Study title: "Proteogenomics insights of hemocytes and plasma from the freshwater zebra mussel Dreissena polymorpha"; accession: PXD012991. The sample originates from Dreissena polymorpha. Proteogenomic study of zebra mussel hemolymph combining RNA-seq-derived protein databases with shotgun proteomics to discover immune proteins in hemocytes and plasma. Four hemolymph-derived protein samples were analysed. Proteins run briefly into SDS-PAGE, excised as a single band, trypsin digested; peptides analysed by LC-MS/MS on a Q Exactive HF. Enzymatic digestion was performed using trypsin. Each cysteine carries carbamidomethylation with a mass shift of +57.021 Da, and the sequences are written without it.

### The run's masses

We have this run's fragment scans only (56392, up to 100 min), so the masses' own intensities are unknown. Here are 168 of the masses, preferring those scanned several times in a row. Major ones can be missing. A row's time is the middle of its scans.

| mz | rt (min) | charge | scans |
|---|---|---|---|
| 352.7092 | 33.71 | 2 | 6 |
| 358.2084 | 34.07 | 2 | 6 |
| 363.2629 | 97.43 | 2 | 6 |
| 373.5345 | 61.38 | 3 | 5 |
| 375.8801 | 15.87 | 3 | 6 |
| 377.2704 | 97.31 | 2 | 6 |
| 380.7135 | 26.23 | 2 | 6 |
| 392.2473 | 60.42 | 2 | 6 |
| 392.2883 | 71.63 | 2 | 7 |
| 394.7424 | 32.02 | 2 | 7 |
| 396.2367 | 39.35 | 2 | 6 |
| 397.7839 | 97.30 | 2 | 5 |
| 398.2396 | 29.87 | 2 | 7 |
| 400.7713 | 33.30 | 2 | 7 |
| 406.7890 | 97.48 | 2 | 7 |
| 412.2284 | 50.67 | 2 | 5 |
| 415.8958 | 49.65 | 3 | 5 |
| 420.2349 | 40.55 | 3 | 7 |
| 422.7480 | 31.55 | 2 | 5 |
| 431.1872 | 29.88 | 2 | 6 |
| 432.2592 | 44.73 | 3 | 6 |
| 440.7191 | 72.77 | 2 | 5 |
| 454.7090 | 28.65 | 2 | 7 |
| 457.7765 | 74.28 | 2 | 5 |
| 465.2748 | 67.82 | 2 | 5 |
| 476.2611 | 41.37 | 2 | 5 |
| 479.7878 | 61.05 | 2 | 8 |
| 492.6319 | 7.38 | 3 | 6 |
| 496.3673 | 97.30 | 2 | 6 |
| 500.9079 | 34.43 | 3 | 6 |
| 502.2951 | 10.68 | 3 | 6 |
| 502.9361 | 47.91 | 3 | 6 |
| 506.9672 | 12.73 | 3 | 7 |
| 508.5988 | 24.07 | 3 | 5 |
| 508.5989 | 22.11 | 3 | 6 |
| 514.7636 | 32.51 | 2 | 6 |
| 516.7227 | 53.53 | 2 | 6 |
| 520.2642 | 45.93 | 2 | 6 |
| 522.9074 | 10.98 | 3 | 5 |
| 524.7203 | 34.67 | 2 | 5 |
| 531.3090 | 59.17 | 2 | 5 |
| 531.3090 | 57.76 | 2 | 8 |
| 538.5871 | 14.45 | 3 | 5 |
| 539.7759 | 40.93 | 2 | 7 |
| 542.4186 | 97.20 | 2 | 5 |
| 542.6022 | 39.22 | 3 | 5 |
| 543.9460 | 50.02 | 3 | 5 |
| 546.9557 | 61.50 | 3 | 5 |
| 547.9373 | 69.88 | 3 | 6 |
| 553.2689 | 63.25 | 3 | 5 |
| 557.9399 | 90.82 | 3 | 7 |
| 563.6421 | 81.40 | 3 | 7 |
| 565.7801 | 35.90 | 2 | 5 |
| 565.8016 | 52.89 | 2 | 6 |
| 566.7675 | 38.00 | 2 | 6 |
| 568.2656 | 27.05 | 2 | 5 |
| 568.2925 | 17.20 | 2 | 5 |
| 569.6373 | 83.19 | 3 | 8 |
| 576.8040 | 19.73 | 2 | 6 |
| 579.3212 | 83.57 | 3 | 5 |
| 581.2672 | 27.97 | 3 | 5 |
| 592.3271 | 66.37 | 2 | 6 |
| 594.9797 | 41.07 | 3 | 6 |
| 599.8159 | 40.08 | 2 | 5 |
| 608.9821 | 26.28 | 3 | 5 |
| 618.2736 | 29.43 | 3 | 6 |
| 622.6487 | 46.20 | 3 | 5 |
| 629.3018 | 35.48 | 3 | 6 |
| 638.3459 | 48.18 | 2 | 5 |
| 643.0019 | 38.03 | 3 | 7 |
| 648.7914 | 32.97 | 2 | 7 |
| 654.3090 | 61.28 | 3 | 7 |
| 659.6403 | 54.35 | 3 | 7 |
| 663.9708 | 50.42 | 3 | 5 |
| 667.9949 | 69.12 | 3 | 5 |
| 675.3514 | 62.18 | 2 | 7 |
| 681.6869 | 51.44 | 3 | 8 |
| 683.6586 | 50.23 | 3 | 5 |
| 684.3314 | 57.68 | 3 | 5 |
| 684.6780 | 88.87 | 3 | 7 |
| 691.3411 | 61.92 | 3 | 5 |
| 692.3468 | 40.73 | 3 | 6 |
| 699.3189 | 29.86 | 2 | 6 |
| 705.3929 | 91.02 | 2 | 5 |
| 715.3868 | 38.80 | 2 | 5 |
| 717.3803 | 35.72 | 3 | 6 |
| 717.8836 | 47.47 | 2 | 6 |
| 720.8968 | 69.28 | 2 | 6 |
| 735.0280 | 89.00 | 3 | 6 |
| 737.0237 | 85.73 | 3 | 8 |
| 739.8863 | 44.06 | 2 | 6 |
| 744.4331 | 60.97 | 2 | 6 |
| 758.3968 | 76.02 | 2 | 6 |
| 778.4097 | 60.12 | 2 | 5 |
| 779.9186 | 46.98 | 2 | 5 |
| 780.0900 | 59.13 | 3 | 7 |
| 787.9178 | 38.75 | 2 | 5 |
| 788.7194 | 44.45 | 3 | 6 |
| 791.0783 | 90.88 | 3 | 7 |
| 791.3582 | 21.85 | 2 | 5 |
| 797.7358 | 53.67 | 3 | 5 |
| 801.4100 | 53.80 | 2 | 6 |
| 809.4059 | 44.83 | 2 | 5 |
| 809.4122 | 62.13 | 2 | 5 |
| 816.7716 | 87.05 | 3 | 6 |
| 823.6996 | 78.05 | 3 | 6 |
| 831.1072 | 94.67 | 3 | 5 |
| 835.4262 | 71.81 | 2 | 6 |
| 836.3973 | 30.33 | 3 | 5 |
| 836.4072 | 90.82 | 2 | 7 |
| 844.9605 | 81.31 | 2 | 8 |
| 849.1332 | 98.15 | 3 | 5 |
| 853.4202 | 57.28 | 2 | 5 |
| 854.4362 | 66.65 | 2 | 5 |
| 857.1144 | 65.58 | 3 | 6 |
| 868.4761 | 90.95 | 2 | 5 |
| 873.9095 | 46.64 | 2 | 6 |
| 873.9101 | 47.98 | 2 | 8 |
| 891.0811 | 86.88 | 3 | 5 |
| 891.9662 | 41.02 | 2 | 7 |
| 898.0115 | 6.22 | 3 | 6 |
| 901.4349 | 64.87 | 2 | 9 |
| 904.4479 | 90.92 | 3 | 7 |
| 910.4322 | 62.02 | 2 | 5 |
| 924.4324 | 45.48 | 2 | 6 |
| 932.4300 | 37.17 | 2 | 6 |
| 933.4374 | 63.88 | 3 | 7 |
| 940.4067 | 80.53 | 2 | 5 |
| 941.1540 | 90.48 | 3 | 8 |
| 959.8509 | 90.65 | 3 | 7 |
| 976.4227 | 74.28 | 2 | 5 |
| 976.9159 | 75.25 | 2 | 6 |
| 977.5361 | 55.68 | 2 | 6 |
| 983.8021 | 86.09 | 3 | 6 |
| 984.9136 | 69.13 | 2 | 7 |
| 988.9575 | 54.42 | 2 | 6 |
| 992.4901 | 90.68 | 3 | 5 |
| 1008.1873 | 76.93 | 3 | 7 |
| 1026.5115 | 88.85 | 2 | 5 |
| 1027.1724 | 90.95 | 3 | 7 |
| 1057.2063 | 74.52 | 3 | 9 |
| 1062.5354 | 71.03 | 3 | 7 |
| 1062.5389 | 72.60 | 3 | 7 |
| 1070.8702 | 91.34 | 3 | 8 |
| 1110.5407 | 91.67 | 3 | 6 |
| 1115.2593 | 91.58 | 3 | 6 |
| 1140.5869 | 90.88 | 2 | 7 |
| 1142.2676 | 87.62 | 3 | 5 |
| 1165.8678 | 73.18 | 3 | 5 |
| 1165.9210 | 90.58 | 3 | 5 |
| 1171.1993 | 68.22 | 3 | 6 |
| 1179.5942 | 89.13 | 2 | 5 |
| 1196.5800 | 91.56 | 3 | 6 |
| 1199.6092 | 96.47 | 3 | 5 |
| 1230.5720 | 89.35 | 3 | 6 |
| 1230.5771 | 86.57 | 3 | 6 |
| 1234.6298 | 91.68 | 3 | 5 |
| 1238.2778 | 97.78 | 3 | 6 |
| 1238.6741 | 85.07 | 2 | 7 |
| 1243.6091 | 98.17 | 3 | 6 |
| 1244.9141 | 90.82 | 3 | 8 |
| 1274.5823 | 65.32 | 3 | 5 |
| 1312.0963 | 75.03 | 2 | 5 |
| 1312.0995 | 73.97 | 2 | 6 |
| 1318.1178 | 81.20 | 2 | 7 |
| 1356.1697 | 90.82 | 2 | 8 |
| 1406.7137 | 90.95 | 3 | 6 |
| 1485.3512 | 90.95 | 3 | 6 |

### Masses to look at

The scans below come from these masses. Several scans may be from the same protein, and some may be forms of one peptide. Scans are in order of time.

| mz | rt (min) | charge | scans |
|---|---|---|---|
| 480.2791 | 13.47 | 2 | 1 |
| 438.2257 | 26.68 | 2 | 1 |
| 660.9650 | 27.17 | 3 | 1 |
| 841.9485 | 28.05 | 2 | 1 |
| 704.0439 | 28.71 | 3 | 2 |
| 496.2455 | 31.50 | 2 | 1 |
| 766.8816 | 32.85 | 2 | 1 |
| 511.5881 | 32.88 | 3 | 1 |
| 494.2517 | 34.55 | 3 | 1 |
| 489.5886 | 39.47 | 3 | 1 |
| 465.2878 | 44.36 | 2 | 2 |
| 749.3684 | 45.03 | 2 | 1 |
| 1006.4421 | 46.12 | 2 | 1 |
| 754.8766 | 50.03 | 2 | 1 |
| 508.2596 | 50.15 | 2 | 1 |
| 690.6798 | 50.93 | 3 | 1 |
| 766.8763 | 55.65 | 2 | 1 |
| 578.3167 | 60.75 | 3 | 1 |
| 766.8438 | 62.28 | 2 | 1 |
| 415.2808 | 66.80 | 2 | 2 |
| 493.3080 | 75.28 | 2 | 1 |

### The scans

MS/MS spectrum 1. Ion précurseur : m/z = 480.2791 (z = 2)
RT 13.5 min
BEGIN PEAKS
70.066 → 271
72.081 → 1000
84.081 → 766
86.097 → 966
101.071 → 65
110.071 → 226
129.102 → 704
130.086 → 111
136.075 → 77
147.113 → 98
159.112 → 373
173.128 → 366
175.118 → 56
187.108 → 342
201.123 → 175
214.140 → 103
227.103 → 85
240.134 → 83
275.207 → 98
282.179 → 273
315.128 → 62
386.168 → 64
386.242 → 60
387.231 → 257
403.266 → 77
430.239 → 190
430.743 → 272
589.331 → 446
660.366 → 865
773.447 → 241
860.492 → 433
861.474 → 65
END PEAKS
Proposed peptides:
* VSLAGEQKK, almost certain
From: Uncharacterized protein (DPMN_088340, A0A9D4QX75)
Assigned peaks:
BEGIN PEAKS
70.066 → 271 (?)
72.081 → 1000 (immonium V)
84.081 → 766 (immonium K-NH3)
86.097 → 966 (immonium L/I)
101.071 → 65 (immonium Q)
110.071 → 226 (?)
129.102 → 704 (y1-H2O)
130.086 → 111 (y1-NH3)
136.075 → 77 (?)
147.113 → 98 (y1)
159.112 → 373 (a2)
173.128 → 366 (internal SL-CO)
175.118 → 56 (?)
187.108 → 342 (b2)
201.123 → 175 (internal SL)
214.140 → 103 (?)
227.103 → 85 (?)
240.134 → 83 (?)
275.207 → 98 (y2)
282.179 → 273 (b3-H2O)
315.128 → 62 (internal GEQ)
386.168 → 64 (internal AGEQ)
386.242 → 60 (y3-NH3)
387.231 → 257 (y7++)
403.266 → 77 (y3)
430.239 → 190 (?)
430.743 → 272 (y8++)
589.331 → 446 (y5)
660.366 → 865 (y6)
773.447 → 241 (y7)
860.492 → 433 (y8)
861.474 → 65 (?)
END PEAKS

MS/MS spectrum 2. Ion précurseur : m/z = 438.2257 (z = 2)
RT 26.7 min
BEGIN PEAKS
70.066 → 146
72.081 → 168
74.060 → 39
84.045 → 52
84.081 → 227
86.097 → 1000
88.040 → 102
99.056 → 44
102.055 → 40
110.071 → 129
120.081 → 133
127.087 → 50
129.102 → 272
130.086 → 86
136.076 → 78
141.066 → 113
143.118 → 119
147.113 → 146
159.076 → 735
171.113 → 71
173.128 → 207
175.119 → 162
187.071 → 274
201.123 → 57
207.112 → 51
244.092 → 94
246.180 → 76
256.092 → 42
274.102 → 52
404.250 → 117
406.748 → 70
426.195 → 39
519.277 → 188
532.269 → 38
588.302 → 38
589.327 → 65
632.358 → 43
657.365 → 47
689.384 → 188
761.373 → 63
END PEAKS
Proposed peptides:
* DAGIDGTVK, almost certain
From: UspA domain-containing protein (DPMN_016795, A0A9D4S5V4)
Assigned peaks:
BEGIN PEAKS
70.066 → 146 (?)
72.081 → 168 (immonium V)
74.060 → 39 (immonium T)
84.045 → 52 (?)
84.081 → 227 (immonium K-NH3)
86.097 → 1000 (immonium L/I)
88.040 → 102 (a1)
99.056 → 44 (?)
102.055 → 40 (?)
110.071 → 129 (?)
120.081 → 133 (?)
127.087 → 50 (?)
129.102 → 272 (y1-H2O)
130.086 → 86 (y1-NH3)
136.076 → 78 (?)
141.066 → 113 (?)
143.118 → 119 (internal GI-CO)
147.113 → 146 (y1)
159.076 → 735 (a2)
171.113 → 71 (internal GI)
173.128 → 207 (internal TV-CO)
175.119 → 162 (?)
187.071 → 274 (b2)
201.123 → 57 (internal TV)
207.112 → 51 (?)
244.092 → 94 (b3)
246.180 → 76 (y2)
256.092 → 42 (internal DGT-H2O)
274.102 → 52 (internal DGT)
404.250 → 117 (y4)
406.748 → 70 (?)
426.195 → 39 (?)
519.277 → 188 (y5)
532.269 → 38 (?)
588.302 → 38 (?)
589.327 → 65 (?)
632.358 → 43 (y6)
657.365 → 47 (?)
689.384 → 188 (y7)
761.373 → 63 (?)
END PEAKS

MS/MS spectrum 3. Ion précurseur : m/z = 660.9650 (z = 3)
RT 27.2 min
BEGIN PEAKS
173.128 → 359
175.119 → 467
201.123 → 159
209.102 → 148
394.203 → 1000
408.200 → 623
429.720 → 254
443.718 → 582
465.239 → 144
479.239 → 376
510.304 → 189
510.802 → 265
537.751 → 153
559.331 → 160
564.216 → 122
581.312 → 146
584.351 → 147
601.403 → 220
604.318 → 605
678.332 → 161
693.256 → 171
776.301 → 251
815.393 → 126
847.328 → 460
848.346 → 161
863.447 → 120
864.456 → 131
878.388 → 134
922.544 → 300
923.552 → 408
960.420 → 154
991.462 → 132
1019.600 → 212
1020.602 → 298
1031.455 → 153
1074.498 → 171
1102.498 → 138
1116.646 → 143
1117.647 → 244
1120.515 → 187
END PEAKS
Proposed peptides:
* FNRPYHAALAM(ox)ENCDR, highly likely
From: RRM domain-containing protein (DPMN_064743, A0A9D4CCS4)
Assigned peaks:
BEGIN PEAKS
173.128 → 359 (?)
175.119 → 467 (y1)
201.123 → 159 (?)
209.102 → 148 (?)
394.203 → 1000 (?)
408.200 → 623 (b6++)
429.720 → 254 (?)
443.718 → 582 (b7++)
465.239 → 144 (?)
479.239 → 376 (b8++)
510.304 → 189 (?)
510.802 → 265 (?)
537.751 → 153 (?)
559.331 → 160 (?)
564.216 → 122 (y4)
581.312 → 146 (?)
584.351 → 147 (?)
601.403 → 220 (?)
604.318 → 605 (?)
678.332 → 161 (b5)
693.256 → 171 (y5)
776.301 → 251 (y6-CH4SO)
815.393 → 126 (b6)
847.328 → 460 (y7-CH4SO)
848.346 → 161 (?)
863.447 → 120 (?)
864.456 → 131 (?)
878.388 → 134 (?)
922.544 → 300 (?)
923.552 → 408 (?)
960.420 → 154 (y8-CH4SO)
991.462 → 132 (?)
1019.600 → 212 (?)
1020.602 → 298 (?)
1031.455 → 153 (y9-CH4SO)
1074.498 → 171 (?)
1102.498 → 138 (y10-CH4SO)
1116.646 → 143 (?)
1117.647 → 244 (?)
1120.515 → 187 (?)
END PEAKS

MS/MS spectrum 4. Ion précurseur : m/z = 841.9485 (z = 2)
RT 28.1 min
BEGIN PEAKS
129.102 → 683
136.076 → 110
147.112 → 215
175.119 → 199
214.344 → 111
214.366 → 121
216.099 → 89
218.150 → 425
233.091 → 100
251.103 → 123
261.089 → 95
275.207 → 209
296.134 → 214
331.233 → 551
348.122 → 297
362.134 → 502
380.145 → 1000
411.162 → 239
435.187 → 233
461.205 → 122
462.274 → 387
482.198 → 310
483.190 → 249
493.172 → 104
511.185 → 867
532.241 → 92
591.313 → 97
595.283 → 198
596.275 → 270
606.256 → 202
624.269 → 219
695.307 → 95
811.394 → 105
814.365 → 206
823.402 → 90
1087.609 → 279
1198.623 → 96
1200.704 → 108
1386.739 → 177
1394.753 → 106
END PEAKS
Proposed peptides:
* TGHDALTQEQNLVKK as its M+1 isotope, highly likely
From: Uncharacterized protein (DPMN_088340, A0A9D4QX75)
Assigned peaks:
BEGIN PEAKS
129.102 → 683 (y1-H2O)
136.076 → 110 (?)
147.112 → 215 (y1)
175.119 → 199 (?)
214.344 → 111 (?)
214.366 → 121 (?)
216.099 → 89 (?)
218.150 → 425 (?)
233.091 → 100 (?)
251.103 → 123 (?)
261.089 → 95 (?)
275.207 → 209 (y2)
296.134 → 214 (b3)
331.233 → 551 (?)
348.122 → 297 (?)
362.134 → 502 (?)
380.145 → 1000 (?)
411.162 → 239 (b4)
435.187 → 233 (?)
461.205 → 122 (?)
462.274 → 387 (?)
482.198 → 310 (b5)
483.190 → 249 (?)
493.172 → 104 (?)
511.185 → 867 (?)
532.241 → 92 (b10-H2O++)
591.313 → 97 (?)
595.283 → 198 (b6)
596.275 → 270 (?)
606.256 → 202 (?)
624.269 → 219 (?)
695.307 → 95 (?)
811.394 → 105 (?)
814.365 → 206 (?)
823.402 → 90 (?)
1087.609 → 279 (y9)
1198.623 → 96 (?)
1200.704 → 108 (?)
1386.739 → 177 (?)
1394.753 → 106 (?)
END PEAKS

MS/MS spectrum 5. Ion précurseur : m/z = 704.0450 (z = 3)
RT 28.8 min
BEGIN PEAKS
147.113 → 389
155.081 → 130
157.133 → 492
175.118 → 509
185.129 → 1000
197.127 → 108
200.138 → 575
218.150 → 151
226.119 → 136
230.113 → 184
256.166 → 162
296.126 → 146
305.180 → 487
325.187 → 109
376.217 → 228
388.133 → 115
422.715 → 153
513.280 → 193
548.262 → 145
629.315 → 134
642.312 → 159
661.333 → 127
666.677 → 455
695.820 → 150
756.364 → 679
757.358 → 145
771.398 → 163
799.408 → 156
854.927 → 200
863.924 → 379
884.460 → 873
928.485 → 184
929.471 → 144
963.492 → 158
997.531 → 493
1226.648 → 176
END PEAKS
Proposed peptides:
* LAAKEEELTQLKNEHASAK, almost certain
From: Uncharacterized protein (DPMN_088340, A0A9D4QX75)
Assigned peaks:
BEGIN PEAKS
147.113 → 389 (y1)
155.081 → 130 (?)
157.133 → 492 (a2)
175.118 → 509 (?)
185.129 → 1000 (b2)
197.127 → 108 (?)
200.138 → 575 (y2-H2O)
218.150 → 151 (y2)
226.119 → 136 (?)
230.113 → 184 (internal TQ)
256.166 → 162 (b3)
296.126 → 146 (?)
305.180 → 487 (y3)
325.187 → 109 (?)
376.217 → 228 (y4)
388.133 → 115 (internal EEE)
422.715 → 153 (?)
513.280 → 193 (y5)
548.262 → 145 (?)
629.315 → 134 (?)
642.312 → 159 (y6)
661.333 → 127 (?)
666.677 → 455 (?)
695.820 → 150 (?)
756.364 → 679 (y7)
757.358 → 145 (?)
771.398 → 163 (b7)
799.408 → 156 (y14++)
854.927 → 200 (y15-H2O++)
863.924 → 379 (y15++)
884.460 → 873 (b8)
928.485 → 184 (?)
929.471 → 144 (?)
963.492 → 158 (y17++)
997.531 → 493 (y9)
1226.648 → 176 (b11)
END PEAKS

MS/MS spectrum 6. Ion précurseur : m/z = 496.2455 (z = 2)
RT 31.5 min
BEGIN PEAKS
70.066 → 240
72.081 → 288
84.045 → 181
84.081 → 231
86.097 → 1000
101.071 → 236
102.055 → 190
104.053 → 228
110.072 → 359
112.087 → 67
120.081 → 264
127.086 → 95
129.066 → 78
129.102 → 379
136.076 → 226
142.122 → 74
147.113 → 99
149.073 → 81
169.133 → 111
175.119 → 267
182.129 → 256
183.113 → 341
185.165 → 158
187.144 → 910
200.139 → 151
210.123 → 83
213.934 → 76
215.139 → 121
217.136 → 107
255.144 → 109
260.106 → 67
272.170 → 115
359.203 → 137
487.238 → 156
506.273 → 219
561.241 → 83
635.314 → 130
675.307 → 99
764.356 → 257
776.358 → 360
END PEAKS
Proposed peptides:
* QVEEFSPR, almost certain
From: MCM C-terminal AAA(+) ATPase domain-containing protein (DPMN_078472, A0A9D3YRW5)
Assigned peaks:
BEGIN PEAKS
70.066 → 240 (immonium P)
72.081 → 288 (immonium V)
84.045 → 181 (immonium E-H2O)
84.081 → 231 (?)
86.097 → 1000 (?)
101.071 → 236 (a1)
102.055 → 190 (immonium E)
104.053 → 228 (?)
110.072 → 359 (?)
112.087 → 67 (immonium R-NH3)
120.081 → 264 (immonium F)
127.086 → 95 (?)
129.066 → 78 (?)
129.102 → 379 (?)
136.076 → 226 (?)
142.122 → 74 (?)
147.113 → 99 (?)
149.073 → 81 (?)
169.133 → 111 (?)
175.119 → 267 (y1)
182.129 → 256 (?)
183.113 → 341 (?)
185.165 → 158 (?)
187.144 → 910 (?)
200.139 → 151 (a2)
210.123 → 83 (b2-H2O)
213.934 → 76 (?)
215.139 → 121 (?)
217.136 → 107 (?)
255.144 → 109 (y2-NH3)
260.106 → 67 (?)
272.170 → 115 (y2)
359.203 → 137 (y3)
487.238 → 156 (precursor-H2O++)
506.273 → 219 (y4)
561.241 → 83 (?)
635.314 → 130 (y5)
675.307 → 99 (?)
764.356 → 257 (y6)
776.358 → 360 (?)
END PEAKS

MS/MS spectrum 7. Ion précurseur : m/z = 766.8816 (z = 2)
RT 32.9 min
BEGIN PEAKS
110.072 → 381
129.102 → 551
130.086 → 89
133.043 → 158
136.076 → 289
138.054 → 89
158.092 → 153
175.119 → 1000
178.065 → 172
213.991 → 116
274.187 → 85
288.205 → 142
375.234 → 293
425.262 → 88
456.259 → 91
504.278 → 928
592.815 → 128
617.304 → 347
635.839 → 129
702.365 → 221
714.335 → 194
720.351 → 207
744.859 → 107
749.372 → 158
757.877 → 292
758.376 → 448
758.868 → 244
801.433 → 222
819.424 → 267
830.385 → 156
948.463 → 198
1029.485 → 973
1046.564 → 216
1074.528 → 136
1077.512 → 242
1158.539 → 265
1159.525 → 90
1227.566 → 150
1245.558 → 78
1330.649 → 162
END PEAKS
Proposed peptides:
* LGEREEVTDESLR, almost certain
From: Uncharacterized protein (DPMN_058200, A0A9D4HF87)
Assigned peaks:
BEGIN PEAKS
110.072 → 381 (?)
129.102 → 551 (?)
130.086 → 89 (?)
133.043 → 158 (?)
136.076 → 289 (?)
138.054 → 89 (?)
158.092 → 153 (y1-NH3)
175.119 → 1000 (y1)
178.065 → 172 (?)
213.991 → 116 (?)
274.187 → 85 (?)
288.205 → 142 (y2)
375.234 → 293 (y3)
425.262 → 88 (?)
456.259 → 91 (b4)
504.278 → 928 (y4)
592.815 → 128 (?)
617.304 → 347 (y10++)
635.839 → 129 (?)
702.365 → 221 (?)
714.335 → 194 (b6)
720.351 → 207 (y6)
744.859 → 107 (?)
749.372 → 158 (?)
757.877 → 292 (precursor-H2O++)
758.376 → 448 (precursor-NH3++)
758.868 → 244 (?)
801.433 → 222 (?)
819.424 → 267 (y7)
830.385 → 156 (?)
948.463 → 198 (y8)
1029.485 → 973 (b9)
1046.564 → 216 (?)
1074.528 → 136 (?)
1077.512 → 242 (y9)
1158.539 → 265 (b10)
1159.525 → 90 (?)
1227.566 → 150 (b11-H2O)
1245.558 → 78 (b11)
1330.649 → 162 (?)
END PEAKS

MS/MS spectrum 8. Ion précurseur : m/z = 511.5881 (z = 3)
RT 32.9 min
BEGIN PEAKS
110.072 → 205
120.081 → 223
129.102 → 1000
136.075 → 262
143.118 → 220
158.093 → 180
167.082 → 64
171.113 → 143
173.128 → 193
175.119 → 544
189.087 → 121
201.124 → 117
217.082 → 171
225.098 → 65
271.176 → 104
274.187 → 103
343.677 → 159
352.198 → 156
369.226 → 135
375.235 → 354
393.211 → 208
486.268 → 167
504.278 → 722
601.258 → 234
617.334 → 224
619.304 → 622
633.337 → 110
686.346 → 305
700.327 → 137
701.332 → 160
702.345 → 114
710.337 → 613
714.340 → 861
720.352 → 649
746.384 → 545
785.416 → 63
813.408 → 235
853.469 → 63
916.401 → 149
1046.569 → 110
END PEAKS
The same neutral mass as scan 7, in a different charge state and at about the same time. Recurring here: that scan's b6, y1, y3, y4 and y6.
Proposed peptides:
* LGEREEVTDESLR, almost certain
From: Uncharacterized protein (DPMN_058200, A0A9D4HF87)
Assigned peaks:
BEGIN PEAKS
110.072 → 205 (?)
120.081 → 223 (?)
129.102 → 1000 (?)
136.075 → 262 (?)
143.118 → 220 (a2)
158.093 → 180 (y1-NH3)
167.082 → 64 (?)
171.113 → 143 (b2)
173.128 → 193 (internal VT-CO)
175.119 → 544 (y1)
189.087 → 121 (internal TD-CO)
201.124 → 117 (internal VT)
217.082 → 171 (internal TD)
225.098 → 65 (?)
271.176 → 104 (y2-NH3)
274.187 → 103 (?)
343.677 → 159 (?)
352.198 → 156 (?)
369.226 → 135 (?)
375.235 → 354 (y3)
393.211 → 208 (?)
486.268 → 167 (y4-H2O)
504.278 → 722 (y4)
601.258 → 234 (?)
617.334 → 224 (?)
619.304 → 622 (y5)
633.337 → 110 (?)
686.346 → 305 (a6)
700.327 → 137 (?)
701.332 → 160 (y12-H2O++)
702.345 → 114 (y6-H2O)
710.337 → 613 (y12++)
714.340 → 861 (b6)
720.352 → 649 (y6)
746.384 → 545 (?)
785.416 → 63 (a7)
813.408 → 235 (b7)
853.469 → 63 (?)
916.401 → 149 (?)
1046.569 → 110 (?)
END PEAKS

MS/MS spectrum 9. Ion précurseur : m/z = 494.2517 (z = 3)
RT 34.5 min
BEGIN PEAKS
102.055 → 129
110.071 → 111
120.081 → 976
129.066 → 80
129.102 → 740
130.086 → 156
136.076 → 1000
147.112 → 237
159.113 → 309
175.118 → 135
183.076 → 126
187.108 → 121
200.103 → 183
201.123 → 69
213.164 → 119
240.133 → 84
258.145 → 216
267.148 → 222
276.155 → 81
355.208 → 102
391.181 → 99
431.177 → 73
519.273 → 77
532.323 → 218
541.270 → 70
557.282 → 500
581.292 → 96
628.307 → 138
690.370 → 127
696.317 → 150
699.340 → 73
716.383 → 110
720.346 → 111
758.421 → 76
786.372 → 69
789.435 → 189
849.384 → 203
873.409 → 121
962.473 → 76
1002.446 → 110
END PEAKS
Proposed peptides:
* RVWDYEIKDEK, almost certain
From: Aldose 1-epimerase (DPMN_086920, A0A9D4KT75)
Assigned peaks:
BEGIN PEAKS
102.055 → 129 (immonium E)
110.071 → 111 (?)
120.081 → 976 (b2-NH3++)
129.066 → 80 (?)
129.102 → 740 (y1-H2O)
130.086 → 156 (y1-NH3)
136.076 → 1000 (immonium Y)
147.112 → 237 (y1)
159.113 → 309 (?)
175.118 → 135 (?)
183.076 → 126 (?)
187.108 → 121 (?)
200.103 → 183 (?)
201.123 → 69 (?)
213.164 → 119 (?)
240.133 → 84 (?)
258.145 → 216 (y2-H2O)
267.148 → 222 (?)
276.155 → 81 (y2)
355.208 → 102 (?)
391.181 → 99 (y3)
431.177 → 73 (?)
519.273 → 77 (y4)
532.323 → 218 (?)
541.270 → 70 (?)
557.282 → 500 (b4)
581.292 → 96 (?)
628.307 → 138 (?)
690.370 → 127 (?)
696.317 → 150 (?)
699.340 → 73 (?)
716.383 → 110 (?)
720.346 → 111 (b5)
758.421 → 76 (?)
786.372 → 69 (?)
789.435 → 189 (?)
849.384 → 203 (b6)
873.409 → 121 (?)
962.473 → 76 (b7)
1002.446 → 110 (?)
END PEAKS
Probable co-eluting peptide: FFSVESSASGEHAK [z=3] - y3 355.208, y5 541.270, y6 628.307, y7 699.340, y8 786.372, y9 873.409, y10 1002.446

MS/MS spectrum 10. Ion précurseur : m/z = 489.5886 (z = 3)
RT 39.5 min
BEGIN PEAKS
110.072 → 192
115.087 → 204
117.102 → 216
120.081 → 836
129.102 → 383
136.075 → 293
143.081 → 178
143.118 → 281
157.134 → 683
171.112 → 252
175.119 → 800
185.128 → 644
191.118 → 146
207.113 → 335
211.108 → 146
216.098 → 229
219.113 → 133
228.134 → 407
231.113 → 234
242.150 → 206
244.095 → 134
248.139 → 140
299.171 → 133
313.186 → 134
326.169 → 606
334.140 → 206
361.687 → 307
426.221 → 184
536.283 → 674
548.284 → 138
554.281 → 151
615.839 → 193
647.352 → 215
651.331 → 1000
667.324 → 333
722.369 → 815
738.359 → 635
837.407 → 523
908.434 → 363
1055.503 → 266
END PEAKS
Proposed peptides:
* LAVQFADAPQNHR, almost certain
From: RRM domain-containing protein (DPMN_064743, A0A9D4CCS4)
Assigned peaks:
BEGIN PEAKS
110.072 → 192 (immonium H)
115.087 → 204 (?)
117.102 → 216 (?)
120.081 → 836 (immonium F)
129.102 → 383 (?)
136.075 → 293 (?)
143.081 → 178 (?)
143.118 → 281 (internal AV-CO)
157.134 → 683 (a2)
171.112 → 252 (internal AV)
175.119 → 800 (y1)
185.128 → 644 (b2)
191.118 → 146 (internal FA-CO)
207.113 → 335 (?)
211.108 → 146 (?)
216.098 → 229 (?)
219.113 → 133 (internal FA)
228.134 → 407 (internal VQ)
231.113 → 234 (?)
242.150 → 206 (?)
244.095 → 134 (?)
248.139 → 140 (?)
299.171 → 133 (internal AVQ)
313.186 → 134 (?)
326.169 → 606 (y5++)
334.140 → 206 (internal FAD)
361.687 → 307 (y6++)
426.221 → 184 (y3)
536.283 → 674 (?)
548.284 → 138 (?)
554.281 → 151 (y4)
615.839 → 193 (?)
647.352 → 215 (?)
651.331 → 1000 (y5)
667.324 → 333 (?)
722.369 → 815 (y6)
738.359 → 635 (?)
837.407 → 523 (?)
908.434 → 363 (y8)
1055.503 → 266 (y9)
END PEAKS
Probable co-eluting peptide: AAVAMPYTR [z=2] - b2 143.081, b3 242.150, b4 313.186, y4 536.283, y5 667.324, y6 738.359

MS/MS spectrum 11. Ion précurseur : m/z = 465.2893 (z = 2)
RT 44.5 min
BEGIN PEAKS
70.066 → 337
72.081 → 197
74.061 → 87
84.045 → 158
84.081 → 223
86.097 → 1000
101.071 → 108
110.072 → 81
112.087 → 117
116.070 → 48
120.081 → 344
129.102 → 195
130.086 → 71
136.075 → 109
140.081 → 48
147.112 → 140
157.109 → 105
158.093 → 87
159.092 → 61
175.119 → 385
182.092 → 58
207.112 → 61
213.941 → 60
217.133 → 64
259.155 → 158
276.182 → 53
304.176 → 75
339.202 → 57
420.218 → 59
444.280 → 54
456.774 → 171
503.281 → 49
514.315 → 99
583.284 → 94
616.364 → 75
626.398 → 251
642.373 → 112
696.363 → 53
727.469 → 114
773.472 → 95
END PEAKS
Proposed peptides:
* RFPLQLR, almost certain
From: Uncharacterized protein (DPMN_058200, A0A9D4HF87)
Assigned peaks:
BEGIN PEAKS
70.066 → 337 (immonium P)
72.081 → 197 (?)
74.061 → 87 (?)
84.045 → 158 (immonium Q-NH3)
84.081 → 223 (?)
86.097 → 1000 (immonium L/I)
101.071 → 108 (immonium Q)
110.072 → 81 (?)
112.087 → 117 (immonium R-NH3)
116.070 → 48 (?)
120.081 → 344 (immonium F)
129.102 → 195 (?)
130.086 → 71 (?)
136.075 → 109 (?)
140.081 → 48 (?)
147.112 → 140 (?)
157.109 → 105 (y1-H2O)
158.093 → 87 (y1-NH3)
159.092 → 61 (?)
175.119 → 385 (y1)
182.092 → 58 (?)
207.112 → 61 (?)
213.941 → 60 (?)
217.133 → 64 (?)
259.155 → 158 (?)
276.182 → 53 (a2)
304.176 → 75 (b2)
339.202 → 57 (internal PLQ)
420.218 → 59 (?)
444.280 → 54 (?)
456.774 → 171 (precursor-NH3++)
503.281 → 49 (?)
514.315 → 99 (b4)
583.284 → 94 (?)
616.364 → 75 (?)
626.398 → 251 (y5)
642.373 → 112 (b5)
696.363 → 53 (?)
727.469 → 114 (?)
773.472 → 95 (y6)
END PEAKS

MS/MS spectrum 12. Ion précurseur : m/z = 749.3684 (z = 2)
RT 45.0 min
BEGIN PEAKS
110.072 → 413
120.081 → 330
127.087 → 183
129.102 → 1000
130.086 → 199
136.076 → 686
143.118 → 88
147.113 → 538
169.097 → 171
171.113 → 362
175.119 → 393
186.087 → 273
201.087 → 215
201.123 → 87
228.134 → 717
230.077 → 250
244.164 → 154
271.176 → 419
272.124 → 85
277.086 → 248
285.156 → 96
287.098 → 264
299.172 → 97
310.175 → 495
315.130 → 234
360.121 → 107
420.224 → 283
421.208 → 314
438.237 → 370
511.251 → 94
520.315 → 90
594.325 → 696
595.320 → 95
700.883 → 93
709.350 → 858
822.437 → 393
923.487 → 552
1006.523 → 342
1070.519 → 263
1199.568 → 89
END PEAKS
Proposed peptides:
* IGGAEM(ox)TIDGVQYK, almost certain
From: Aldose 1-epimerase (DPMN_086920, A0A9D4KT75)
Assigned peaks:
BEGIN PEAKS
110.072 → 413 (?)
120.081 → 330 (?)
127.087 → 183 (?)
129.102 → 1000 (y1-H2O)
130.086 → 199 (y1-NH3)
136.076 → 686 (immonium Y)
143.118 → 88 (a2)
147.113 → 538 (y1)
169.097 → 171 (?)
171.113 → 362 (b2)
175.119 → 393 (?)
186.087 → 273 (internal GGA)
201.087 → 215 (internal AE)
201.123 → 87 (?)
228.134 → 717 (b3)
230.077 → 250 (?)
244.164 → 154 (?)
271.176 → 419 (a4)
272.124 → 85 (internal DGV)
277.086 → 248 (internal EM(ox))
285.156 → 96 (internal GVQ)
287.098 → 264 (?)
299.172 → 97 (b4)
310.175 → 495 (y2)
315.130 → 234 (internal GGAE)
360.121 → 107 (?)
420.224 → 283 (y3-H2O)
421.208 → 314 (y3-NH3)
438.237 → 370 (y3)
511.251 → 94 (b6-CH4SO)
520.315 → 90 (?)
594.325 → 696 (y5)
595.320 → 95 (?)
700.883 → 93 (?)
709.350 → 858 (y6)
822.437 → 393 (y7)
923.487 → 552 (y8)
1006.523 → 342 (y9-CH4SO)
1070.519 → 263 (y9)
1199.568 → 89 (y10)
END PEAKS

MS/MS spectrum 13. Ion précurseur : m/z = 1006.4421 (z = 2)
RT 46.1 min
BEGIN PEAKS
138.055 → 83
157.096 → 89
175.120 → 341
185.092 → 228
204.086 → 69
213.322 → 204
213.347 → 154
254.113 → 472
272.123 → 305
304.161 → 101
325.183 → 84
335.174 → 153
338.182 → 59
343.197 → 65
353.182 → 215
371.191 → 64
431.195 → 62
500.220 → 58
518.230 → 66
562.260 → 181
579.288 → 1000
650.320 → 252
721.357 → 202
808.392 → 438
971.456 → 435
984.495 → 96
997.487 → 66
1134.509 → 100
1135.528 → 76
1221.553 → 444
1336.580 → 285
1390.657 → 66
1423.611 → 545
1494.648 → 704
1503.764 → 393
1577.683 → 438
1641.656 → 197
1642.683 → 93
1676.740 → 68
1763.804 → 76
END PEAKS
Proposed peptides:
* SPSVM(ox)ASDSYYSAAPGSYR, almost certain
From: RRM domain-containing protein (DPMN_064743, A0A9D4CCS4)
Assigned peaks:
BEGIN PEAKS
138.055 → 83 (?)
157.096 → 89 (a2)
175.120 → 341 (y1)
185.092 → 228 (b2)
204.086 → 69 (?)
213.322 → 204 (?)
213.347 → 154 (?)
254.113 → 472 (b3-H2O)
272.123 → 305 (b3)
304.161 → 101 (?)
325.183 → 84 (?)
335.174 → 153 (?)
338.182 → 59 (y2)
343.197 → 65 (a4)
353.182 → 215 (b4-H2O)
371.191 → 64 (b4)
431.195 → 62 (internal PSVM(ox))
500.220 → 58 (b5-H2O)
518.230 → 66 (b5)
562.260 → 181 (y5-NH3)
579.288 → 1000 (y5)
650.320 → 252 (y6)
721.357 → 202 (y7)
808.392 → 438 (y8)
971.456 → 435 (y9)
984.495 → 96 (?)
997.487 → 66 (?)
1134.509 → 100 (y10)
1135.528 → 76 (?)
1221.553 → 444 (y11)
1336.580 → 285 (y12)
1390.657 → 66 (?)
1423.611 → 545 (y13)
1494.648 → 704 (y14)
1503.764 → 393 (?)
1577.683 → 438 (y15-CH4SO)
1641.656 → 197 (?)
1642.683 → 93 (?)
1676.740 → 68 (?)
1763.804 → 76 (?)
END PEAKS

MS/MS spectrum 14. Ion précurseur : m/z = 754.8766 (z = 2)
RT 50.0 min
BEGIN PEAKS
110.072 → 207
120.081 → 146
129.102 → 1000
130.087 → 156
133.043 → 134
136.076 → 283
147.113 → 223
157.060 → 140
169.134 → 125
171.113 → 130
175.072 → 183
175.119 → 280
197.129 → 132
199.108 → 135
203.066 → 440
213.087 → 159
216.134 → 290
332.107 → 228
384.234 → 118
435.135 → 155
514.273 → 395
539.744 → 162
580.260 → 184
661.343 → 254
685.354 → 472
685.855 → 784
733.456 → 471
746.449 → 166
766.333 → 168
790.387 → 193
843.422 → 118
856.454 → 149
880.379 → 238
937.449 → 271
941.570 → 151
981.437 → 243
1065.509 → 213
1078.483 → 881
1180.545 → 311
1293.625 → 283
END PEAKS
Proposed peptides:
* SKLDQFEFPAGNR, almost certain
From: RRM domain-containing protein (DPMN_064743, A0A9D4CCS4)
Assigned peaks:
BEGIN PEAKS
110.072 → 207 (?)
120.081 → 146 (immonium F)
129.102 → 1000 (?)
130.087 → 156 (?)
133.043 → 134 (?)
136.076 → 283 (?)
147.113 → 223 (?)
157.060 → 140 (?)
169.134 → 125 (?)
171.113 → 130 (?)
175.072 → 183 (?)
175.119 → 280 (y1)
197.129 → 132 (?)
199.108 → 135 (b2-NH3)
203.066 → 440 (?)
213.087 → 159 (?)
216.134 → 290 (b2)
332.107 → 228 (?)
384.234 → 118 (?)
435.135 → 155 (?)
514.273 → 395 (y5)
539.744 → 162 (?)
580.260 → 184 (?)
661.343 → 254 (y6)
685.354 → 472 (?)
685.855 → 784 (?)
733.456 → 471 (?)
746.449 → 166 (?)
766.333 → 168 (?)
790.387 → 193 (y7)
843.422 → 118 (?)
856.454 → 149 (?)
880.379 → 238 (?)
937.449 → 271 (y8)
941.570 → 151 (?)
981.437 → 243 (?)
1065.509 → 213 (y9)
1078.483 → 881 (?)
1180.545 → 311 (y10)
1293.625 → 283 (y11)
END PEAKS
Probable co-eluting peptide: SDETPTNWCCLK [z=2] - y1 147.113, b2 203.066, b3 332.107, y4 580.260, y5 766.333, y6 880.379, y8 1078.483

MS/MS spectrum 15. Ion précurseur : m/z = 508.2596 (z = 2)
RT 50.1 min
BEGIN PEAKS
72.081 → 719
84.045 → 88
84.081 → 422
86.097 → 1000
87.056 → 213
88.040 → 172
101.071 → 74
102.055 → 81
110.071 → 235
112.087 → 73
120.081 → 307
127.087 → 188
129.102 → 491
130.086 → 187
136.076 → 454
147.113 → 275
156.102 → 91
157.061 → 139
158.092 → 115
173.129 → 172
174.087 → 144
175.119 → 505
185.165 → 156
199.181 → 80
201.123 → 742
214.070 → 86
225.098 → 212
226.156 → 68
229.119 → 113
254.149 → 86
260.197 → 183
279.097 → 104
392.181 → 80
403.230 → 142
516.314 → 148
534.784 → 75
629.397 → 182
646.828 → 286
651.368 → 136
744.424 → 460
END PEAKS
Proposed peptides:
* NSYDYILK, highly likely
From: Uncharacterized protein (DPMN_058200, A0A9D4HF87)
Assigned peaks:
BEGIN PEAKS
72.081 → 719 (?)
84.045 → 88 (?)
84.081 → 422 (immonium K-NH3)
86.097 → 1000 (immonium L/I)
87.056 → 213 (a1)
88.040 → 172 (immonium D)
101.071 → 74 (?)
102.055 → 81 (?)
110.071 → 235 (?)
112.087 → 73 (?)
120.081 → 307 (?)
127.087 → 188 (?)
129.102 → 491 (y1-H2O)
130.086 → 187 (y1-NH3)
136.076 → 454 (immonium Y)
147.113 → 275 (y1)
156.102 → 91 (?)
157.061 → 139 (?)
158.092 → 115 (?)
173.129 → 172 (?)
174.087 → 144 (a2)
175.119 → 505 (?)
185.165 → 156 (?)
199.181 → 80 (?)
201.123 → 742 (?)
214.070 → 86 (?)
225.098 → 212 (?)
226.156 → 68 (?)
229.119 → 113 (?)
254.149 → 86 (?)
260.197 → 183 (y2)
279.097 → 104 (?)
392.181 → 80 (internal DYI)
403.230 → 142 (?)
516.314 → 148 (?)
534.784 → 75 (?)
629.397 → 182 (?)
646.828 → 286 (?)
651.368 → 136 (y5)
744.424 → 460 (?)
END PEAKS

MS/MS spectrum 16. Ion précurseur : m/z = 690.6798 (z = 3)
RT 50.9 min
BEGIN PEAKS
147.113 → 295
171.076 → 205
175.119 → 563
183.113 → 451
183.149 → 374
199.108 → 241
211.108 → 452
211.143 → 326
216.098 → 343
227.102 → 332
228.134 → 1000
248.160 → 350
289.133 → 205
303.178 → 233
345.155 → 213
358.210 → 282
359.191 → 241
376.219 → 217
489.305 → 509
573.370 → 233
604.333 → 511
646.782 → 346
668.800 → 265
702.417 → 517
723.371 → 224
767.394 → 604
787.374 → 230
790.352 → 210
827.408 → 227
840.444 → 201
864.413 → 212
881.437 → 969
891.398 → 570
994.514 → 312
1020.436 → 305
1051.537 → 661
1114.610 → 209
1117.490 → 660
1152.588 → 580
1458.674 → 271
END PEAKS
Proposed peptides:
* LPICKPMLPETTPCEQR, almost certain
From: RRM domain-containing protein (DPMN_064743, A0A9D4CCS4)
Assigned peaks:
BEGIN PEAKS
147.113 → 295 (?)
171.076 → 205 (?)
175.119 → 563 (y1)
183.113 → 451 (?)
183.149 → 374 (a2)
199.108 → 241 (?)
211.108 → 452 (?)
211.143 → 326 (b2)
216.098 → 343 (?)
227.102 → 332 (?)
228.134 → 1000 (?)
248.160 → 350 (?)
289.133 → 205 (?)
303.178 → 233 (y2)
345.155 → 213 (y5++)
358.210 → 282 (?)
359.191 → 241 (?)
376.219 → 217 (?)
489.305 → 509 (?)
573.370 → 233 (?)
604.333 → 511 (?)
646.782 → 346 (?)
668.800 → 265 (?)
702.417 → 517 (?)
723.371 → 224 (?)
767.394 → 604 (?)
787.374 → 230 (?)
790.352 → 210 (y6)
827.408 → 227 (?)
840.444 → 201 (b7)
864.413 → 212 (?)
881.437 → 969 (?)
891.398 → 570 (y7)
994.514 → 312 (?)
1020.436 → 305 (y8)
1051.537 → 661 (?)
1114.610 → 209 (?)
1117.490 → 660 (y9)
1152.588 → 580 (?)
1458.674 → 271 (y12)
END PEAKS

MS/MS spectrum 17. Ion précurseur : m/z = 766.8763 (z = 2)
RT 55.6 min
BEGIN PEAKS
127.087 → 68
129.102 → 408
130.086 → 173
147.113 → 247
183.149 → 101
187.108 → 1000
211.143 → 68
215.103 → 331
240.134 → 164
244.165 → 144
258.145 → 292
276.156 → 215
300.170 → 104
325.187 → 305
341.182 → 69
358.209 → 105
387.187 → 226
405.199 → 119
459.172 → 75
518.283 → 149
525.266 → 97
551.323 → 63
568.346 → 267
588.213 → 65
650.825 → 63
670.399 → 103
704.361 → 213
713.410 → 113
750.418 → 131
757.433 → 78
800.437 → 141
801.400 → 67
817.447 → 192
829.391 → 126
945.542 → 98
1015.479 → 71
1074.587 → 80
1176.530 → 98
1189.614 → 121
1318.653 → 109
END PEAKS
Proposed peptides:
* (carb)-LTQLENSVEAEEK, less likely
From: Uncharacterized protein (DPMN_088340, A0A9D4QX75), if the peptide is right
Assigned peaks:
BEGIN PEAKS
127.087 → 68 (?)
129.102 → 408 (a1)
130.086 → 173 (y1-NH3)
147.113 → 247 (y1)
183.149 → 101 (?)
187.108 → 1000 (?)
211.143 → 68 (?)
215.103 → 331 (?)
240.134 → 164 (b2-H2O)
244.165 → 144 (?)
258.145 → 292 (b2)
276.156 → 215 (y2)
300.170 → 104 (?)
325.187 → 305 (?)
341.182 → 69 (?)
358.209 → 105 (a3)
387.187 → 226 (y3-H2O)
405.199 → 119 (y3)
459.172 → 75 (internal EAEE)
518.283 → 149 (?)
525.266 → 97 (?)
551.323 → 63 (?)
568.346 → 267 (?)
588.213 → 65 (?)
650.825 → 63 (?)
670.399 → 103 (?)
704.361 → 213 (?)
713.410 → 113 (?)
750.418 → 131 (?)
757.433 → 78 (?)
800.437 → 141 (?)
801.400 → 67 (?)
817.447 → 192 (?)
829.391 → 126 (?)
945.542 → 98 (?)
1015.479 → 71 (?)
1074.587 → 80 (?)
1176.530 → 98 (?)
1189.614 → 121 (?)
1318.653 → 109 (?)
END PEAKS

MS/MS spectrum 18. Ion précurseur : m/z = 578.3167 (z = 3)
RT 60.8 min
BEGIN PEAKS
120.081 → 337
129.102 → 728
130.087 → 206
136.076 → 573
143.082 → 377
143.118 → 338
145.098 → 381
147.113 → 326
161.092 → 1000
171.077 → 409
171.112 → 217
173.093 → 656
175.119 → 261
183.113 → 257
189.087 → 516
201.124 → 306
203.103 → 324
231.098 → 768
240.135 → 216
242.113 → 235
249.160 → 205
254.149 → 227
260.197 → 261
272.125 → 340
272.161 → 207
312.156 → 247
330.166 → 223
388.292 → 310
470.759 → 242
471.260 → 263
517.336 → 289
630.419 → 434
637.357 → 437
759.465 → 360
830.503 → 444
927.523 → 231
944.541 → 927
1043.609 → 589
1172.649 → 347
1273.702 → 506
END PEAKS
Proposed peptides:
* TSTAVTEVNAELEKLK, almost certain
From: Uncharacterized protein (DPMN_088340, A0A9D4QX75)
Assigned peaks:
BEGIN PEAKS
120.081 → 337 (?)
129.102 → 728 (y1-H2O)
130.087 → 206 (y1-NH3)
136.076 → 573 (?)
143.082 → 377 (?)
143.118 → 338 (internal AV-CO)
145.098 → 381 (internal TA-CO)
147.113 → 326 (y1)
161.092 → 1000 (a2)
171.077 → 409 (b2-H2O)
171.112 → 217 (internal AV)
173.093 → 656 (internal TA)
175.119 → 261 (?)
183.113 → 257 (internal VT-H2O)
189.087 → 516 (b2)
201.124 → 306 (internal VT)
203.103 → 324 (internal TE-CO)
231.098 → 768 (internal TE)
240.135 → 216 (?)
242.113 → 235 (?)
249.160 → 205 (?)
254.149 → 227 (internal TAV-H2O)
260.197 → 261 (y2)
272.125 → 340 (b3-H2O)
272.161 → 207 (internal TAV)
312.156 → 247 (internal VTE-H2O)
330.166 → 223 (internal VTE)
388.292 → 310 (y3)
470.759 → 242 (?)
471.260 → 263 (?)
517.336 → 289 (y4)
630.419 → 434 (y5)
637.357 → 437 (y11++)
759.465 → 360 (y6)
830.503 → 444 (y7)
927.523 → 231 (y8-NH3)
944.541 → 927 (y8)
1043.609 → 589 (y9)
1172.649 → 347 (y10)
1273.702 → 506 (y11)
END PEAKS

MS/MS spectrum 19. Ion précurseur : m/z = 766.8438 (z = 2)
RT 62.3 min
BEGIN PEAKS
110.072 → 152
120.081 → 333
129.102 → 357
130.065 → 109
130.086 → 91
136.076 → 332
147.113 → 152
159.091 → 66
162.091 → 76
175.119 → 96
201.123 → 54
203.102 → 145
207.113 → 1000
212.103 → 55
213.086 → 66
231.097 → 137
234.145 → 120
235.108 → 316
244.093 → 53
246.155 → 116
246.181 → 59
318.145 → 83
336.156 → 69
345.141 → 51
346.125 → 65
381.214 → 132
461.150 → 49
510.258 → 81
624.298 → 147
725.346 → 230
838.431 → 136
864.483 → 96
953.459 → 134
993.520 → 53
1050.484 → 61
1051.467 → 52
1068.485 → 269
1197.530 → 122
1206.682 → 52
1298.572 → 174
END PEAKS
Proposed peptides:
* SFTEDDLTNEFSK, almost certain
From: RRM domain-containing protein (DPMN_064743, A0A9D4CCS4)
Assigned peaks:
BEGIN PEAKS
110.072 → 152 (?)
120.081 → 333 (immonium F)
129.102 → 357 (y1-H2O)
130.065 → 109 (?)
130.086 → 91 (y1-NH3)
136.076 → 332 (?)
147.113 → 152 (y1)
159.091 → 66 (?)
162.091 → 76 (?)
175.119 → 96 (?)
201.123 → 54 (?)
203.102 → 145 (internal TE-CO)
207.113 → 1000 (a2)
212.103 → 55 (?)
213.086 → 66 (internal TE-H2O)
231.097 → 137 (internal TE)
234.145 → 120 (y2)
235.108 → 316 (b2)
244.093 → 53 (internal NE)
246.155 → 116 (?)
246.181 → 59 (?)
318.145 → 83 (b3-H2O)
336.156 → 69 (b3)
345.141 → 51 (internal TNE)
346.125 → 65 (internal TED)
381.214 → 132 (y3)
461.150 → 49 (internal TEDD)
510.258 → 81 (y4)
624.298 → 147 (y5)
725.346 → 230 (y6)
838.431 → 136 (y7)
864.483 → 96 (?)
953.459 → 134 (y8)
993.520 → 53 (?)
1050.484 → 61 (y9-H2O)
1051.467 → 52 (y9-NH3)
1068.485 → 269 (y9)
1197.530 → 122 (y10)
1206.682 → 52 (?)
1298.572 → 174 (y11)
END PEAKS

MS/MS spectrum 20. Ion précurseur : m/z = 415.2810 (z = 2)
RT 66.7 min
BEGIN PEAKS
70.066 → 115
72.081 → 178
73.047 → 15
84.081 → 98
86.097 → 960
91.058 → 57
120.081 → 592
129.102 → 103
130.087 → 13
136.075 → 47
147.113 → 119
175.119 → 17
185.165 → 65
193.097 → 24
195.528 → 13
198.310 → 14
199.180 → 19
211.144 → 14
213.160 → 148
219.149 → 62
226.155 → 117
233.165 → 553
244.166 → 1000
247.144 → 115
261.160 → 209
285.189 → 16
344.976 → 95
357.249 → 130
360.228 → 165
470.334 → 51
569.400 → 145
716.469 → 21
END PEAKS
Proposed peptides:
* LFVIIPK, almost certain
From: RRM domain-containing protein (DPMN_064743, A0A9D4CCS4)
Assigned peaks:
BEGIN PEAKS
70.066 → 115 (immonium P)
72.081 → 178 (immonium V)
73.047 → 15 (?)
84.081 → 98 (immonium K-NH3)
86.097 → 960 (immonium L/I)
91.058 → 57 (?)
120.081 → 592 (immonium F)
129.102 → 103 (y1-H2O)
130.087 → 13 (y1-NH3)
136.075 → 47 (?)
147.113 → 119 (y1)
175.119 → 17 (?)
185.165 → 65 (internal VI-CO)
193.097 → 24 (?)
195.528 → 13 (?)
198.310 → 14 (?)
199.180 → 19 (?)
211.144 → 14 (internal IP)
213.160 → 148 (internal VI)
219.149 → 62 (internal FV-CO)
226.155 → 117 (y2-H2O)
233.165 → 553 (a2)
244.166 → 1000 (y2)
247.144 → 115 (internal FV)
261.160 → 209 (b2)
285.189 → 16 (?)
344.976 → 95 (?)
357.249 → 130 (y3)
360.228 → 165 (b3)
470.334 → 51 (y4)
569.400 → 145 (y5)
716.469 → 21 (y6)
END PEAKS

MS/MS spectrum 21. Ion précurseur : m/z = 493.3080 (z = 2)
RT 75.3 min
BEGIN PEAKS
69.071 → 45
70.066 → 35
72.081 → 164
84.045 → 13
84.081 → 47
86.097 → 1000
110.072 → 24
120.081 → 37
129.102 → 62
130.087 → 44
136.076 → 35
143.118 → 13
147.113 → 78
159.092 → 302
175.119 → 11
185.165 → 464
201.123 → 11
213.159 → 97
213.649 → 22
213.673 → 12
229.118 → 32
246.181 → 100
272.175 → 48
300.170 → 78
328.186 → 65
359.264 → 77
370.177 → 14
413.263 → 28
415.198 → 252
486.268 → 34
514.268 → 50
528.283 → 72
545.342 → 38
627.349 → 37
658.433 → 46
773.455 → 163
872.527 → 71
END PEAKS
Proposed peptides:
* IVDLWIVK, almost certain
From: RRM domain-containing protein (DPMN_064743, A0A9D4CCS4)
Assigned peaks:
BEGIN PEAKS
69.071 → 45 (?)
70.066 → 35 (?)
72.081 → 164 (immonium V)
84.045 → 13 (?)
84.081 → 47 (immonium K-NH3)
86.097 → 1000 (immonium L/I)
110.072 → 24 (?)
120.081 → 37 (?)
129.102 → 62 (y1-H2O)
130.087 → 44 (y1-NH3)
136.076 → 35 (?)
143.118 → 13 (?)
147.113 → 78 (y1)
159.092 → 302 (immonium W)
175.119 → 11 (?)
185.165 → 464 (a2)
201.123 → 11 (internal DL-CO)
213.159 → 97 (b2)
213.649 → 22 (?)
213.673 → 12 (?)
229.118 → 32 (internal DL)
246.181 → 100 (y2)
272.175 → 48 (internal LW-CO)
300.170 → 78 (internal LW)
328.186 → 65 (b3)
359.264 → 77 (y3)
370.177 → 14 (?)
413.263 → 28 (?)
415.198 → 252 (internal DLW)
486.268 → 34 (?)
514.268 → 50 (internal VDLW)
528.283 → 72 (internal DLWI)
545.342 → 38 (y4)
627.349 → 37 (b5)
658.433 → 46 (y5)
773.455 → 163 (y6)
872.527 → 71 (y7)
END PEAKS

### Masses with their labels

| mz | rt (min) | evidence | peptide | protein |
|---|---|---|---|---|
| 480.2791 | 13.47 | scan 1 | VSLAGEQKK | Uncharacterized protein (A0A9D4QX75) |
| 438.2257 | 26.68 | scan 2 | DAGIDGTVK | UspA domain-containing protein (A0A9D4S5V4) |
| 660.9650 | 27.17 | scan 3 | FNRPYHAALAM(ox)ENCDR | RRM domain-containing protein (A0A9D4CCS4) |
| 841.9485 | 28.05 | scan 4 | TGHDALTQEQNLVKK as its M+1 isotope | Uncharacterized protein (A0A9D4QX75) |
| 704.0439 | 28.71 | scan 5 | LAAKEEELTQLKNEHASAK | Uncharacterized protein (A0A9D4QX75) |
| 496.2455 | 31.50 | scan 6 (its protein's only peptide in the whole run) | QVEEFSPR | MCM C-terminal AAA(+) ATPase domain-containing protein (A0A9D3YRW5) (rests on one peptide) |
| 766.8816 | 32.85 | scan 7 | LGEREEVTDESLR | Uncharacterized protein (A0A9D4HF87) |
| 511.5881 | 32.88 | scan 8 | LGEREEVTDESLR | Uncharacterized protein (A0A9D4HF87) |
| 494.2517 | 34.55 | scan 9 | RVWDYEIKDEK | Aldose 1-epimerase (A0A9D4KT75) |
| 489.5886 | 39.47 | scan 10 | LAVQFADAPQNHR | RRM domain-containing protein (A0A9D4CCS4) |
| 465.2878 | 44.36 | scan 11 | RFPLQLR | Uncharacterized protein (A0A9D4HF87) |
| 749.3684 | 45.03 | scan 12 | IGGAEM(ox)TIDGVQYK | Aldose 1-epimerase (A0A9D4KT75) |
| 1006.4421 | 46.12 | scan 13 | SPSVM(ox)ASDSYYSAAPGSYR | RRM domain-containing protein (A0A9D4CCS4) |
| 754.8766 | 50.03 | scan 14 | SKLDQFEFPAGNR | RRM domain-containing protein (A0A9D4CCS4) |
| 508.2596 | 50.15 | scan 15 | NSYDYILK | Uncharacterized protein (A0A9D4HF87) |
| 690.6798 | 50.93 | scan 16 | LPICKPMLPETTPCEQR | RRM domain-containing protein (A0A9D4CCS4) |
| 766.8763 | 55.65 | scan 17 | (carb)-LTQLENSVEAEEK (only a guess) | Uncharacterized protein (A0A9D4QX75), if the peptide is right |
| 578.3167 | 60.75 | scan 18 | TSTAVTEVNAELEKLK | Uncharacterized protein (A0A9D4QX75) |
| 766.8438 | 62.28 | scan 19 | SFTEDDLTNEFSK | RRM domain-containing protein (A0A9D4CCS4) |
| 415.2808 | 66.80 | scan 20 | LFVIIPK | RRM domain-containing protein (A0A9D4CCS4) |
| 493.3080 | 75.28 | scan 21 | IVDLWIVK | RRM domain-containing protein (A0A9D4CCS4) |

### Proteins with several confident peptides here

- Scans 1, 4, 5 and 18: 4 peptides of Uncharacterized protein (DPMN_088340, A0A9D4QX75). These scans cover residues 777-795, 849-873 and 890-904 of its 955 residues. Scan 17 may belong here too.
- Scans 3, 10, 13, 14, 16, 19, 20 and 21: 8 peptides of RRM domain-containing protein (DPMN_064743, A0A9D4CCS4). These scans cover residues 35-42, 107-126, 152-167, 354-398 and 472-488 of its 577 residues.
- Scans 7, 8, 11 and 15: 3 peptides of Uncharacterized protein (DPMN_058200, A0A9D4HF87). These scans cover residues 78-90, 163-169 and 228-235 of its 494 residues.
- Scans 9 and 12: 2 peptides of Aldose 1-epimerase (DPMN_086920, A0A9D4KT75). These scans cover residues 84-97 and 119-129 of its 353 residues.